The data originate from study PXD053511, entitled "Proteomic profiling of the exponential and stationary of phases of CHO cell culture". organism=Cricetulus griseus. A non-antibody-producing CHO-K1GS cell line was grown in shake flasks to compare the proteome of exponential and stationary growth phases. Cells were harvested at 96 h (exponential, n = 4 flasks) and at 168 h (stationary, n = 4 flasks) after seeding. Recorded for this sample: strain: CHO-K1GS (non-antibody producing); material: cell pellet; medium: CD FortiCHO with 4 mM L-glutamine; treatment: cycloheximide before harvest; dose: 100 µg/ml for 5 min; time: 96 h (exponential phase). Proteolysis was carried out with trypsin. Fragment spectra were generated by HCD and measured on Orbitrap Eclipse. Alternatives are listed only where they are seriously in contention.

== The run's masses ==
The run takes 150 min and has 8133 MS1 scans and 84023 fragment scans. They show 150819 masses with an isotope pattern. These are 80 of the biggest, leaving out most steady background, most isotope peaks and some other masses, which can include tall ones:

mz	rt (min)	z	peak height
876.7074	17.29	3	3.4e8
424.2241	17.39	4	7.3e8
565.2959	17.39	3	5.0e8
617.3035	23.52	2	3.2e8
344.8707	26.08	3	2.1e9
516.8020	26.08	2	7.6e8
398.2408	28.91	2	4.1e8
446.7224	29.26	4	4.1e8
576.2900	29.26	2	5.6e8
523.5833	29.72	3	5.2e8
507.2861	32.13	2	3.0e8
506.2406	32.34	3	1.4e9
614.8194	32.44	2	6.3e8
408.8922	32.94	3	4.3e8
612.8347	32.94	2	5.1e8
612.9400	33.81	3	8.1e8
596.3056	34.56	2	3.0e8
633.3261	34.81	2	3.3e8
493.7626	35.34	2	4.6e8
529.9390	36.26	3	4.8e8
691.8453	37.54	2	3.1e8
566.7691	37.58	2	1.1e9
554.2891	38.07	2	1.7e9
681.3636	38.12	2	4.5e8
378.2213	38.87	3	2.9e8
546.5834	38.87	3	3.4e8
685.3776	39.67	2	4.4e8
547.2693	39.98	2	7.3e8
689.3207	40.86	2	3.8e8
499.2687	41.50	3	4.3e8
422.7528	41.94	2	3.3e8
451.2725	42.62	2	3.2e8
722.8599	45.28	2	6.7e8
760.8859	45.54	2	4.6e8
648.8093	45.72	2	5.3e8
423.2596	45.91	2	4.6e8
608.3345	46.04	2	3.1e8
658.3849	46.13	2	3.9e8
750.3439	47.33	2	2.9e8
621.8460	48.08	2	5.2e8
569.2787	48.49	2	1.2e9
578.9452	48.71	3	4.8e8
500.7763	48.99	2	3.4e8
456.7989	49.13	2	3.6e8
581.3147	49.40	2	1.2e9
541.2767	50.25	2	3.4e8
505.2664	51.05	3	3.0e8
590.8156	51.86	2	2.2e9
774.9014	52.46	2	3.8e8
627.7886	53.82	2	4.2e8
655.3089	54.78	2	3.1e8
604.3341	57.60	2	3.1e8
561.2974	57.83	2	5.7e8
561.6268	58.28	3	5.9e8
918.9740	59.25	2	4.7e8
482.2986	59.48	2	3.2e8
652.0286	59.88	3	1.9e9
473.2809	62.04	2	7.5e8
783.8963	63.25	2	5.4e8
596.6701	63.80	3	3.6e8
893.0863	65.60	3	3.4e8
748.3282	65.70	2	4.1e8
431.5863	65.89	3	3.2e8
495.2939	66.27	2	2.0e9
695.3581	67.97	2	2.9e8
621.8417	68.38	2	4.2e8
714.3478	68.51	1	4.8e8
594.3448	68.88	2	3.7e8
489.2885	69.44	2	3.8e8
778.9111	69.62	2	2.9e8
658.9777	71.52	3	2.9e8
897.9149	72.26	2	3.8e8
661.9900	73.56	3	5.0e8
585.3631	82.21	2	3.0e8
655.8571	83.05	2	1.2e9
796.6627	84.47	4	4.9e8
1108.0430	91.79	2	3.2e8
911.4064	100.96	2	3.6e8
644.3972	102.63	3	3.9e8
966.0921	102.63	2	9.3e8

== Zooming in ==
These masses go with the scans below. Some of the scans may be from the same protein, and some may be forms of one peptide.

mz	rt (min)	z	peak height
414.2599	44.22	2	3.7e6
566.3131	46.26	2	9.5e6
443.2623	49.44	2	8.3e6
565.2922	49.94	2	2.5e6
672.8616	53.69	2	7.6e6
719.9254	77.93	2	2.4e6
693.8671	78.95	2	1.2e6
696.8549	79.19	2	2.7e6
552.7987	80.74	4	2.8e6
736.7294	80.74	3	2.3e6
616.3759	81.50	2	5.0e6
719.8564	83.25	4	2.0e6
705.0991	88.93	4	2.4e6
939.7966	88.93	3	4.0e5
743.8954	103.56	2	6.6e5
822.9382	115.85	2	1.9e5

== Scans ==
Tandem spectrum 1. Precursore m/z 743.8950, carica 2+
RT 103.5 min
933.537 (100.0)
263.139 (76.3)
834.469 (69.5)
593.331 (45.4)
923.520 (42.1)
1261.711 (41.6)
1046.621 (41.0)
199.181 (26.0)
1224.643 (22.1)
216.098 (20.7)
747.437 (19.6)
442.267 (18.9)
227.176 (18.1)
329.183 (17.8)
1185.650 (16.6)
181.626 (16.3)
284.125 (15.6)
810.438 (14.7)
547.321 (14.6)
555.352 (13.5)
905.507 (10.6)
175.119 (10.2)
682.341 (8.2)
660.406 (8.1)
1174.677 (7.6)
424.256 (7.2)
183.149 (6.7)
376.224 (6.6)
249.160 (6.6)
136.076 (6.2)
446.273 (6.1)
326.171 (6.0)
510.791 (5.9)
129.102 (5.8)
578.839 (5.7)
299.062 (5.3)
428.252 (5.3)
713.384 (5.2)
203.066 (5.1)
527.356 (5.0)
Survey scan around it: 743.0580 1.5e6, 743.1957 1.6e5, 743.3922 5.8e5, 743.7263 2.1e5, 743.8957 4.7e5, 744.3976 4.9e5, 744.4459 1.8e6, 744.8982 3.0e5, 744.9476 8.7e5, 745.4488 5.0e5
What each peak is:
203.07  b2+
263.14  y2+
284.13  b3-H2O+
326.17  internal-PLD
376.22  y3+
593.33  y10++
682.34  internal-PLDDQL
1185.65  y10+
1224.64  b11+
Proposed peptides:
1. DSVPLDDQLKLPF (80%)

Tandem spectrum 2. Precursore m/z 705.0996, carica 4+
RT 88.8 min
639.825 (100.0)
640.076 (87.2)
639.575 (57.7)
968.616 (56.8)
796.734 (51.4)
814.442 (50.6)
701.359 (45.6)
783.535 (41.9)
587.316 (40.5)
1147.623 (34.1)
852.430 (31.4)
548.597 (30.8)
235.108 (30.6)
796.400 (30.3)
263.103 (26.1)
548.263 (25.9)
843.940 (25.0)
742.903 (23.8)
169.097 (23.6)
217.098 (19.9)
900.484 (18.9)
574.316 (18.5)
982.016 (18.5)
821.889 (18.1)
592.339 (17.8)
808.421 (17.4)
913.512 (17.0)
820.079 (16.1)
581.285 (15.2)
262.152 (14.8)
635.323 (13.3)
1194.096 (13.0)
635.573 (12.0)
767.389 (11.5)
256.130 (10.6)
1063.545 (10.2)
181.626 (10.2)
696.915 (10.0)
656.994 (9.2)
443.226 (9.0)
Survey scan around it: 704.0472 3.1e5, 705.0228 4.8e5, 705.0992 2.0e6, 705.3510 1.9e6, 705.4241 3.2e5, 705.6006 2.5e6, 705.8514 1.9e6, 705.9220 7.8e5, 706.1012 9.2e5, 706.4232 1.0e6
What each peak is:
169.10  internal-PA
235.11  a2+
256.13  internal-PAS
262.15  y2+
263.10  b2+
574.32  y10++
587.32  y5+
639.58  y23++++
639.83  y23++++ isotope
640.08  y23++++ 2nd isotope
701.36  y6+
742.90  y13++
767.39  y20+++
796.40  y21+++
796.73  y21+++ isotope
808.42  y14++
814.44  y7+
820.08  y22+++
843.94  y15++
852.43  y23+++
900.48  y16++
913.51  y8+
982.02  y17++
1063.55  y18++
1147.62  y10+
1194.10  y21++
Proposed peptides:
1. FDPASSSYYLAMHSLPHVINPVESR (99%)

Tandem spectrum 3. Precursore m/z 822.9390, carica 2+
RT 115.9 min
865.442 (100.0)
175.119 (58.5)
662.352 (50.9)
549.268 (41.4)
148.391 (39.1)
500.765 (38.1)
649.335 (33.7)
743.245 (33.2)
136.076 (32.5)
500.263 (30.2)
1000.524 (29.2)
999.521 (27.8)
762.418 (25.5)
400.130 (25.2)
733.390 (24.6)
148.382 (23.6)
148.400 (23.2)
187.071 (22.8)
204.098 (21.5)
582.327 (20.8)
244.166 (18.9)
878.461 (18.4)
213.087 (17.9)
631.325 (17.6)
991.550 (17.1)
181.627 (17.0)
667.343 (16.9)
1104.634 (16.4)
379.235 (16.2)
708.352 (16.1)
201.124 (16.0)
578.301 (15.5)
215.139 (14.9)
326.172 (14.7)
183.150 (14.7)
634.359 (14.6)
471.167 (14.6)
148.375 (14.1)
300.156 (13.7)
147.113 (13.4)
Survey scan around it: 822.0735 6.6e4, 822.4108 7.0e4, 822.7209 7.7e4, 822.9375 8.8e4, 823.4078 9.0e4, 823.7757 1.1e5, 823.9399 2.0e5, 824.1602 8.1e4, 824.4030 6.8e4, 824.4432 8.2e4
What each peak is:
187.07  y2-NH3+
204.10  y2+
300.16  y3-NH3+
379.24  internal-PPAI
549.27  internal-PEGPPA
582.33  y6+
649.34  b6-H2O+
667.34  b6+
762.42  b7-H2O+
865.44  y9+
Proposed peptides:
1. TFFASLLPEGPPAIAN (90%)
Likely also present: TNPDLLLAVFEDAVK (2+), giving y1+ 147.11, y6+ 708.35, y8+ 878.46, y9+ 991.55, y10+ 1104.63

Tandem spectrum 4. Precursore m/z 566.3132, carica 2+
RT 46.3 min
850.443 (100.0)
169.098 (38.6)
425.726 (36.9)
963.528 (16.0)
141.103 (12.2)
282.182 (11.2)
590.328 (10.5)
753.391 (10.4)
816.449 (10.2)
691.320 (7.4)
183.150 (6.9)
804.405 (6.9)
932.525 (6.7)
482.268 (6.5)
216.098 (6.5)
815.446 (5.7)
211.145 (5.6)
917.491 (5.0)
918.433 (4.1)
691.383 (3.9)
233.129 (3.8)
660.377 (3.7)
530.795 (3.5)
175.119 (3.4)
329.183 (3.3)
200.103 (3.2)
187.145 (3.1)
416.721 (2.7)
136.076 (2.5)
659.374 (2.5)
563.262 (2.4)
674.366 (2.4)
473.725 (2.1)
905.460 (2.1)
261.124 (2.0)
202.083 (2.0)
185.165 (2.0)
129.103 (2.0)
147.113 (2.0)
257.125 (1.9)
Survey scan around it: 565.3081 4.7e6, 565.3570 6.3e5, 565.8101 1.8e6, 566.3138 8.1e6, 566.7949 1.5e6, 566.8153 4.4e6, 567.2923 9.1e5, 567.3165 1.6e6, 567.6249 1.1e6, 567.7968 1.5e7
What each peak is:
136.08  imm(Y)
141.10  a2+
169.10  b2+
175.12  y1+
183.15  internal-PL-CO
211.15  internal-PL
216.10  internal-SQ
233.13  internal-PY-CO
261.12  internal-PY
282.18  b3+
329.18  internal-SQI
416.72  y7-H2O++
425.73  y7++
482.27  y8++
530.80  y9++
590.33  y5+
753.39  y6+
850.44  y7+
963.53  y8+
Proposed peptides:
1. APLPYSQISR (99%)

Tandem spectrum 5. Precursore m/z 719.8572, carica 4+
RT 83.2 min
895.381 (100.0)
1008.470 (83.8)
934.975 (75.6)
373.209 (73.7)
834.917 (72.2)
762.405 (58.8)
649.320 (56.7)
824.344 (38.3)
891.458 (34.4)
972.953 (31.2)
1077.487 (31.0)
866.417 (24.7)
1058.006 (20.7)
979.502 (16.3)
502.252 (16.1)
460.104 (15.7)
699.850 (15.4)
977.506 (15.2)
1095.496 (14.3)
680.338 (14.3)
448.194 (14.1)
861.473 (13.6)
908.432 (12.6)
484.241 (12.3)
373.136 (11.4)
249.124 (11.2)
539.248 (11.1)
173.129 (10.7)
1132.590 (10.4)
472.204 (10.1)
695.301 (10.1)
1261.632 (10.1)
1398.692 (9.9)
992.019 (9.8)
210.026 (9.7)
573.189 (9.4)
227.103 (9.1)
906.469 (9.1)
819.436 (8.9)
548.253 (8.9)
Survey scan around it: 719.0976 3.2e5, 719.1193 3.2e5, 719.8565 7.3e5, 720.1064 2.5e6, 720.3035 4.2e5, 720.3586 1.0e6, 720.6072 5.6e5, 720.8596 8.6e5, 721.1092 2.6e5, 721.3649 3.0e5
What each peak is:
227.10  internal-EP
373.21  y3+
448.19  b8++
484.24  y4-H2O+
502.25  y4+
539.25  b10-H2O++
548.25  b10++
649.32  y5+
695.30  b6+
699.85  y12++
762.41  y6+
824.34  b7+
834.92  y15++
861.47  y7+
891.46  y16++
895.38  b8+
908.43  b17++
934.98  y17++
972.95  b18++
1008.47  b9+
1058.01  b20++
1077.49  b10-H2O+
1095.50  b10+
1132.59  y10+
1261.63  y11+
1398.69  y12+
Proposed peptides:
1. ALDHEEEALSLGNVHEAEAVLFEPEK (99%)

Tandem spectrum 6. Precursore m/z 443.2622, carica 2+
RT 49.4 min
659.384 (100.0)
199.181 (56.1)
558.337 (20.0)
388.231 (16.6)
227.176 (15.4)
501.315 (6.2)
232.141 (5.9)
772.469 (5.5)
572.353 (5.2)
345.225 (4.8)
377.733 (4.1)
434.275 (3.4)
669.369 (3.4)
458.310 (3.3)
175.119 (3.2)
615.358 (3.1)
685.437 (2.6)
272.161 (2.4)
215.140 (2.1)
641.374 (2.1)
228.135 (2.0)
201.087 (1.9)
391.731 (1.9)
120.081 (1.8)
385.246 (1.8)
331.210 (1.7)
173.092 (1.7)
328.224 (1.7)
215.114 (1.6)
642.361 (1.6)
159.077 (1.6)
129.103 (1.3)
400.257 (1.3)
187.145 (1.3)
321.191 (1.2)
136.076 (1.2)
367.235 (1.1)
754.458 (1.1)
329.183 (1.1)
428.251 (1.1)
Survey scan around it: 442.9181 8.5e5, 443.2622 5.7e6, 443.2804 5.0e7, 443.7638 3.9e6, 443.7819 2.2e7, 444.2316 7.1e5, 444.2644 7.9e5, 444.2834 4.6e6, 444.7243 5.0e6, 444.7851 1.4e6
What each peak is:
173.09  a2+
175.12  y1+
201.09  b2+
215.11  y2-NH3+
232.14  y2+
345.23  y3+
458.31  y4+
572.35  y5+
685.44  y6+
Proposed peptides:
1. EALNIIGR (90%)
Likely also present: LITGLGVGR (2+), giving b2+ 227.18, b3+ 328.22, y3+ 331.21, b4+ 385.25, y4+ 388.23, y5+ 501.32, y6+ 558.34, y7+ 659.38, y8+ 772.47

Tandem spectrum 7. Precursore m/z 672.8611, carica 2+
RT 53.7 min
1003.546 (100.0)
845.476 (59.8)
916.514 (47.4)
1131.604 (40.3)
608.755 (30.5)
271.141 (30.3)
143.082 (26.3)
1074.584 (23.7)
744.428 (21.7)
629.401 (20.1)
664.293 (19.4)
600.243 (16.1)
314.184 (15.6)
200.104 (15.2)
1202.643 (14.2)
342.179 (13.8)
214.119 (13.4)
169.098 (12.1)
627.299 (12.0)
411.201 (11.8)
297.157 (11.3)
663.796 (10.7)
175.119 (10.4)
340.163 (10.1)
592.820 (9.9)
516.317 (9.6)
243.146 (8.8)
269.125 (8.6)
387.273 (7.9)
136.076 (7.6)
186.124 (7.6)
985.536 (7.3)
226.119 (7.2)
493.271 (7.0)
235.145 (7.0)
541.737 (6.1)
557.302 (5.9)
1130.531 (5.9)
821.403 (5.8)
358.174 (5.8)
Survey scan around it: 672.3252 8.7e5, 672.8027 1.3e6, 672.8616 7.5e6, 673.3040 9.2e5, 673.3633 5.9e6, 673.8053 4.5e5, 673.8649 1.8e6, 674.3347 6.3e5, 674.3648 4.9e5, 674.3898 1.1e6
What each peak is:
143.08  b2+
175.12  y1+
186.12  a3+
200.10  internal-AAG
214.12  b3+
243.15  a4+
271.14  b4+
314.18  a5+
342.18  b5+
387.27  y3+
411.20  b6-H2O+
493.27  y9-H2O++
516.32  y4+
557.30  y11-H2O++
592.82  y12-H2O++
629.40  y5+
744.43  y6+
845.48  y7+
916.51  y8+
985.54  y9-H2O+
1003.55  y9+
1074.58  y10+
1131.60  y11+
1202.64  y12+
Proposed peptides:
1. AAAGASATDLELVR (99%)

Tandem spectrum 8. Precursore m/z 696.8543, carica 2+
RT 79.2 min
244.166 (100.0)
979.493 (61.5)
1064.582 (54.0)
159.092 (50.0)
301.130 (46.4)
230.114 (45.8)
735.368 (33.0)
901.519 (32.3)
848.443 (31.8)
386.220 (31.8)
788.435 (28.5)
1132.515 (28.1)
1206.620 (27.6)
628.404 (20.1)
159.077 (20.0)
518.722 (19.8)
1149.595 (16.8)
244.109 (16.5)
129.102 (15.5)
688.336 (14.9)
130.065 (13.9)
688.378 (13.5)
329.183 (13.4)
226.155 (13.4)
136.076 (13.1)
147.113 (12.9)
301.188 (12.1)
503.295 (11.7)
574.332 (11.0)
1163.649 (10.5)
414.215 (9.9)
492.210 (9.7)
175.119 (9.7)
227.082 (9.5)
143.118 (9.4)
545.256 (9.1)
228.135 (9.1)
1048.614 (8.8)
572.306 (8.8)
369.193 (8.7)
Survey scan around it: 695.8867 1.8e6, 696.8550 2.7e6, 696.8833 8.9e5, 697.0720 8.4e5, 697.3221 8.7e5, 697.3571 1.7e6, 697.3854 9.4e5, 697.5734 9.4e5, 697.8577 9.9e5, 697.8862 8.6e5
What each peak is:
129.10  y1-H2O+
136.08  imm(Y)
147.11  y1+
159.09  imm(W)
226.16  y2-H2O+
228.14  internal-GGI
244.11  b2+
244.17  y2+
301.13  b3+
386.22  a4+
414.22  b4+
492.21  internal-YNVD
545.26  b5+
572.31  y5+
688.34  parent-NH3++
735.37  y6+
979.49  y8+
1132.52  b10-NH3+
1149.60  y10+
1206.62  y11+
Proposed peptides:
1. WGGIMIYNVDPK (99%)

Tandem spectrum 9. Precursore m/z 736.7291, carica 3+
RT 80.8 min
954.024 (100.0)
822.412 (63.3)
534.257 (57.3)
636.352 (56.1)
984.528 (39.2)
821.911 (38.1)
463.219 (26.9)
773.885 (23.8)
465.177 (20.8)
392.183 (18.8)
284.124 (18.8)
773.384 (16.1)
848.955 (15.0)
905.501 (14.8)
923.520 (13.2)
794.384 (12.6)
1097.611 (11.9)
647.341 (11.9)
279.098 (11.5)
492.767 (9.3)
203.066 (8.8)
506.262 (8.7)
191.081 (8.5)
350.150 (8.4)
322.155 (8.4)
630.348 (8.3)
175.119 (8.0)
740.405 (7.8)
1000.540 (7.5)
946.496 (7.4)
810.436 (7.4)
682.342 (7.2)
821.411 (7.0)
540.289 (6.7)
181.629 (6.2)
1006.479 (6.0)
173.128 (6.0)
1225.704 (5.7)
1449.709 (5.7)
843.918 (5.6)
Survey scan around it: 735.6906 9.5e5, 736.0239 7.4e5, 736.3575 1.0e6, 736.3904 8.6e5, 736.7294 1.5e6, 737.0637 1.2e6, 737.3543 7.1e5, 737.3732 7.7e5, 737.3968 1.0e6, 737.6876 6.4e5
What each peak is:
175.12  y1+
203.07  b2+
284.12  b3-H2O+
492.77  y8++
540.29  y4+
636.35  y16+++
682.34  internal-PLDDQL
740.41  y6+
848.96  y14++
905.50  y15++
954.02  y16++
984.53  y8+
1097.61  y9+
1225.70  y10+
Proposed peptides:
1. DSVPLDDQLKLPFTVVHER (99%)

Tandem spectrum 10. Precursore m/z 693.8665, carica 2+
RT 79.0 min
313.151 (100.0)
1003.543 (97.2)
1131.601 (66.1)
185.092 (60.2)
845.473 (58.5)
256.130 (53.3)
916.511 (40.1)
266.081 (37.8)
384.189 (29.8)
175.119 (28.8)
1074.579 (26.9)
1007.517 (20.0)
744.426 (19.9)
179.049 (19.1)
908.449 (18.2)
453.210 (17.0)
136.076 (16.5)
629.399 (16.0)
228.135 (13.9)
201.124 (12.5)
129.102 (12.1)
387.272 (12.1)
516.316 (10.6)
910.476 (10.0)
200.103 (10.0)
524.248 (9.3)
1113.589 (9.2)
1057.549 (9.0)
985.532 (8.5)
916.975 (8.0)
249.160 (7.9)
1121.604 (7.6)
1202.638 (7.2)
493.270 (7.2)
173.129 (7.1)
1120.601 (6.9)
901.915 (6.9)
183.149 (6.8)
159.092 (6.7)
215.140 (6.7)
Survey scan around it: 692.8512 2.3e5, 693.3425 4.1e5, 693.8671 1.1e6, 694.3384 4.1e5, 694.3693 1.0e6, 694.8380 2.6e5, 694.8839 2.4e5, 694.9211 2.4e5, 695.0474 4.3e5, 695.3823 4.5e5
Relative to scan 7, the neutral mass is about 42.01 Da heavier. Recurring here: scan 7's y5+, y6+, y7+, y8+, y9+, y10+, y11+ and y12+. Moved by the same mass: scan 7's b2+ to 185.09, b3+ to 256.13, b4+ to 313.15, b5+ to 384.19.
What each peak is:
175.12  y1+
185.09  b2+
200.10  internal-AAG
228.14  a3+
256.13  b3+
313.15  b4+
384.19  b5+
387.27  y3+
453.21  b6-H2O+
493.27  y9-H2O++
516.32  y4+
524.25  b7-H2O+
629.40  y5+
744.43  y6+
845.47  y7+
916.51  y8+
985.53  y9-H2O+
1003.54  y9+
1057.55  y10-NH3+
1074.58  y10+
1113.59  y11-H2O+
1131.60  y11+
1202.64  y12+
Proposed peptides:
1. (+42.01)-AAAGASATDLELVR (99%)

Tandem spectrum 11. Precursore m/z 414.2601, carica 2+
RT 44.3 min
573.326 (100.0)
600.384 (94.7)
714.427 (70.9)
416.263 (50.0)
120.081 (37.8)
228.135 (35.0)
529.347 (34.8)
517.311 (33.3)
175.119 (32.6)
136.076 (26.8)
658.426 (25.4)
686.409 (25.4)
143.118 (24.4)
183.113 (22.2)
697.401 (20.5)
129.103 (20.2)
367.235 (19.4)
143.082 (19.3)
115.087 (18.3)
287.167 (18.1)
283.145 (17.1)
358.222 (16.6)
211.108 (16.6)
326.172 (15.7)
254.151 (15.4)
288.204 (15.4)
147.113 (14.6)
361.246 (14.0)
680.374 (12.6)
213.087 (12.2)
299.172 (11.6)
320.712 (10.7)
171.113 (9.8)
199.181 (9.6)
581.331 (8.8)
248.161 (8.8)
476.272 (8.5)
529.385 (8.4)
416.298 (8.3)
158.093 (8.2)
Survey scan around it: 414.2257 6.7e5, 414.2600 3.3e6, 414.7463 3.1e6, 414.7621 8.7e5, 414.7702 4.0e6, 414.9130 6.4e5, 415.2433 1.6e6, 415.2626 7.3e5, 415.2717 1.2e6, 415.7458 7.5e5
What each peak is:
158.09  y1-NH3+
175.12  y1+
211.11  b2-NH3+
228.14  b2+
288.20  y2+
299.17  b3+
416.26  y3+
529.35  y4+
600.38  y5+
697.40  y6-NH3+
714.43  y6+
Proposed peptides:
1. LNALQLR (99%)
Likely also present: AALPDLTK (2+), giving b2+ 143.08, y1+ 147.11, y2+ 248.16, y3+ 361.25, y4+ 476.27, y5+ 573.33, b6+ 581.33, y6+ 686.41

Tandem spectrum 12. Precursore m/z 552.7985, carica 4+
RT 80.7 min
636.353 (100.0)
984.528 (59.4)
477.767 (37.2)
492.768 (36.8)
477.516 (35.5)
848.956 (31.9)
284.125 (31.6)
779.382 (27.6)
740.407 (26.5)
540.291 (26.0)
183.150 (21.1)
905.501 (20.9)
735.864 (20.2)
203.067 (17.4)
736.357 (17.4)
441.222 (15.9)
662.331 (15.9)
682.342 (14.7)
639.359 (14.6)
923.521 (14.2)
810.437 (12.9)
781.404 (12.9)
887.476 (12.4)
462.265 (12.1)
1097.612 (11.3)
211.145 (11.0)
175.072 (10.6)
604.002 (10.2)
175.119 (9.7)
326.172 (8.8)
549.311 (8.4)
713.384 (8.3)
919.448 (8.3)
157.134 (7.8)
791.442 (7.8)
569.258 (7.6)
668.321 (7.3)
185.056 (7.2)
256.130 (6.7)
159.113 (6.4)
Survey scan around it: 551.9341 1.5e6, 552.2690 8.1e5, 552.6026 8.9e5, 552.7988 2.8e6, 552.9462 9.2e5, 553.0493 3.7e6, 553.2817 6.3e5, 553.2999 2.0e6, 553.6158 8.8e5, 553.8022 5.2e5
Same neutral mass as scan 9, in a different charge state and at about the same time. The peaks in common include that scan's y4+, y6+, y8+, y8++, y9+, y14++, y15++ and y16+++.
What each peak is:
175.07  a2+
175.12  y1+
183.15  internal-PL-CO
185.06  b2-H2O+
203.07  b2+
211.15  internal-PL
284.13  b3-H2O+
326.17  internal-PLD
441.22  y3+
477.52  y16++++
477.77  y16++++ isotope
492.77  y8++
540.29  y4+
549.31  y9++
569.26  internal-PLDDQ
604.00  y15+++
636.35  y16+++
639.36  y5+
682.34  internal-PLDDQL
740.41  y6+
791.44  y13++
848.96  y14++
887.48  y7+
905.50  y15++
984.53  y8+
1097.61  y9+
Proposed peptides:
1. DSVPLDDQLKLPFTVVHER (99%)

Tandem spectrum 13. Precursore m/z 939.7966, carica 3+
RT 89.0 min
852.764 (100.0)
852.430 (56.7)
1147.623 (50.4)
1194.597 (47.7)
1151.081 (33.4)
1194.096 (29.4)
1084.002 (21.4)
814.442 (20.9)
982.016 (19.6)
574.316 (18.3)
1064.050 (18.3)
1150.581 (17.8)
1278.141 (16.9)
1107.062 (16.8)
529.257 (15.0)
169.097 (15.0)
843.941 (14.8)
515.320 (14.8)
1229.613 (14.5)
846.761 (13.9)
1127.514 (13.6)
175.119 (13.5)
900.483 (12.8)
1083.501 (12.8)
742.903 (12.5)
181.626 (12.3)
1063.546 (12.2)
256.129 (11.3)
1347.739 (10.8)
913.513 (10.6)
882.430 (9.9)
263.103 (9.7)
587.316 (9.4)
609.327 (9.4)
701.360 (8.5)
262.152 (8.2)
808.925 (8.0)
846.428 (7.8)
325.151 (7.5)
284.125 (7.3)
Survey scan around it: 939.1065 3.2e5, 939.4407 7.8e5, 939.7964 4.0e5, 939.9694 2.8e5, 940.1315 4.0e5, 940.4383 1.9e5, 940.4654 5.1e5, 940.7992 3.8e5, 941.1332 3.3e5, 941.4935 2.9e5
The same neutral mass as scan 2, at another charge and at about the same time. Shared peaks include scan 2's y10++, y13++, y15++, y16++, y17++, y18++, y21++ and y23+++.
What each peak is:
169.10  internal-PA
175.12  y1+
256.13  internal-PAS
262.15  y2+
263.10  b2+
284.13  internal-DPA
574.32  y10++
587.32  y5+
701.36  y6+
742.90  y13++
814.44  y7+
843.94  y15++
852.43  y23+++
852.76  y23+++ isotope
900.48  y16++
913.51  y8+
982.02  y17++
1063.55  y18++
1064.05  y18++ isotope
1107.06  y19++
1147.62  y10+
1150.58  y20++
1151.08  y20++ isotope
1194.10  y21++
1194.60  y21++ isotope
1229.61  y22++
1278.14  y23++
1347.74  y12+
Proposed peptides:
1. FDPASSSYYLAMHSLPHVINPVESR (99%)

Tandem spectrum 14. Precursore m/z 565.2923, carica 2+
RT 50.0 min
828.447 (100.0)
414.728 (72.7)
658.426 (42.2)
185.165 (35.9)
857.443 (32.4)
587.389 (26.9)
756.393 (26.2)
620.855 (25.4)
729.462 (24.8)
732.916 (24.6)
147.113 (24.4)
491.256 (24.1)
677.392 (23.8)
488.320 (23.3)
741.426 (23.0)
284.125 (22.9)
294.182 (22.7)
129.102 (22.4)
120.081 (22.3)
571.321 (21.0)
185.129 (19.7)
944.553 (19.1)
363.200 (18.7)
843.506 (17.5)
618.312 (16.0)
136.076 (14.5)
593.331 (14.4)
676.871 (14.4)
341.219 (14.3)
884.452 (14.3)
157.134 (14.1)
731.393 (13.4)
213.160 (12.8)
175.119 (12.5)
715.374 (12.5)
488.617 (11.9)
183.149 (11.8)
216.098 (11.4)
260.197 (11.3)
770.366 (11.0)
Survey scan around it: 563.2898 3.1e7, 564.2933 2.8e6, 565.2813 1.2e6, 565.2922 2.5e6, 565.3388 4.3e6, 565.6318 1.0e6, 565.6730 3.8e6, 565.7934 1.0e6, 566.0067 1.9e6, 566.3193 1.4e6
What each peak is:
129.10  y1-H2O+
147.11  y1+
260.20  y2+
284.13  b3-H2O+
414.73  y7++
618.31  y5+
731.39  y6+
828.45  y7+
Proposed peptides:
1. DSVPLDDQLK (99%)
Likely also present: LATNAAVTVLR (2+), giving y1+ 175.12, b2+ 185.13, y4+ 488.32, y5+ 587.39, y6+ 658.43, y7+ 729.46, y8+ 843.51, y9+ 944.55

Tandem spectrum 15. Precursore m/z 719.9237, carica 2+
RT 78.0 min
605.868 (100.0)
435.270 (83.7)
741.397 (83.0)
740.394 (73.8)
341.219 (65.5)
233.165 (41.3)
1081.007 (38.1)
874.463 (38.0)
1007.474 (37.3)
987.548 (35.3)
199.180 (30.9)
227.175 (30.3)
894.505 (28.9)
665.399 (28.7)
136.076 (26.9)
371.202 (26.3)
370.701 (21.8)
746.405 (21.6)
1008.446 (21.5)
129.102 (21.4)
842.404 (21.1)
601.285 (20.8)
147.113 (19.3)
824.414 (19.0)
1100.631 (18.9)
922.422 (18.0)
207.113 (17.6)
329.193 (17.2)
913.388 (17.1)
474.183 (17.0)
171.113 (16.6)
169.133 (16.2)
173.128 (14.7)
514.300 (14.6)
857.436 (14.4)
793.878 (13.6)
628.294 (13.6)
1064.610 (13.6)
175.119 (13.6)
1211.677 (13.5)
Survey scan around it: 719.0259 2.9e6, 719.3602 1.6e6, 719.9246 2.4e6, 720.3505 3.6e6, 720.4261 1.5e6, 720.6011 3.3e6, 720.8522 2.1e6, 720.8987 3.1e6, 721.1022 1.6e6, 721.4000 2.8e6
What each peak is:
129.10  y1-H2O+
147.11  y1+
199.18  a2+
227.18  b2+
341.22  y3+
665.40  y6+
894.51  y8+
1064.61  y10+
1211.68  y11+
Proposed peptides:
1. LLFGITQPQVPPK via the M+1 peak (90%)

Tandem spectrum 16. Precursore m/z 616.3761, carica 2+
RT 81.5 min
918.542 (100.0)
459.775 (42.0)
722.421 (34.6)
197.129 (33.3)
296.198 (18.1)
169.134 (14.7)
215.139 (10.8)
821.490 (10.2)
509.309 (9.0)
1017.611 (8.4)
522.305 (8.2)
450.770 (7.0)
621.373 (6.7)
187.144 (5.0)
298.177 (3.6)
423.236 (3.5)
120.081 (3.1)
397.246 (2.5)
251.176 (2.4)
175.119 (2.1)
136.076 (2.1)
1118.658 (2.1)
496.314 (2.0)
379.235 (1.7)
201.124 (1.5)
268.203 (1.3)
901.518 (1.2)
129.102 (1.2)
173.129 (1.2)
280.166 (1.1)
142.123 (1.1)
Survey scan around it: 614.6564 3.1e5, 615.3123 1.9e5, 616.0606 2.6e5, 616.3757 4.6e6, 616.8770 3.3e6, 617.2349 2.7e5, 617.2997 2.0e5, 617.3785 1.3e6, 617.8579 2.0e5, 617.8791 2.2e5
What each peak is:
120.08  imm(F)
173.13  internal-TV-CO
175.12  y1+
187.14  a2+
197.13  b2-H2O+
201.12  internal-TV
215.14  b2+
280.17  internal-TVP-H2O
296.20  b3-H2O+
298.18  internal-TVP
397.25  internal-TVPV
423.24  y3+
450.77  y8-H2O++
459.78  y8++
496.31  internal-PVTVV
509.31  y9++
522.31  y4+
621.37  y5+
722.42  y6+
821.49  y7+
901.52  y8-NH3+
918.54  y8+
1017.61  y9+
1118.66  y10+
Proposed peptides:
1. LTVPVTVVFTR (99%)

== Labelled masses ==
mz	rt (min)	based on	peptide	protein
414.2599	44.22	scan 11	LNALQLR	Pigs
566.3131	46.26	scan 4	APLPYSQISR	Pigs
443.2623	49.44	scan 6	EALNIIGR	Pigs
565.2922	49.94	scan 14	DSVPLDDQLK	Pigs
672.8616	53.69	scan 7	AAAGASATDLELVR	Pigs
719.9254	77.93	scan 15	LLFGITQPQVPPK via the M+1 peak	Pigs
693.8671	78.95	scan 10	(+42.01)-AAAGASATDLELVR	Pigs
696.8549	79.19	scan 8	WGGIMIYNVDPK	Pigs
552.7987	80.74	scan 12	DSVPLDDQLKLPFTVVHER	Pigs
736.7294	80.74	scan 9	DSVPLDDQLKLPFTVVHER	Pigs
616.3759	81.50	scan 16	LTVPVTVVFTR	Pigs
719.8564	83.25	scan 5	ALDHEEEALSLGNVHEAEAVLFEPEK	Pigs
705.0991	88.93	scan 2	FDPASSSYYLAMHSLPHVINPVESR	Pigs
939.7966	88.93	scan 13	FDPASSSYYLAMHSLPHVINPVESR	Pigs
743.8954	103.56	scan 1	DSVPLDDQLKLPF (uncertain)	Pigs, if the peptide is right
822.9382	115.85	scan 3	TFFASLLPEGPPAIAN	Homocysteine-responsive endoplasmic reticulum-resident ubiquitin-like domain member 1 protein (G3HIK3)

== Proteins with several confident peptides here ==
- Scans 2, 4, 5, 6, 7, 8, 9, 10, 11, 12, 13, 14, 15 and 16: 11 peptides of GPI transamidase component PIG-S (Pigs, G3IK45). These scans cover residues 2-15, 44-90, 111-136, 177-184, 286-310, 356-367 and 395-407 of its 555 residues. Scan 1 may belong here too.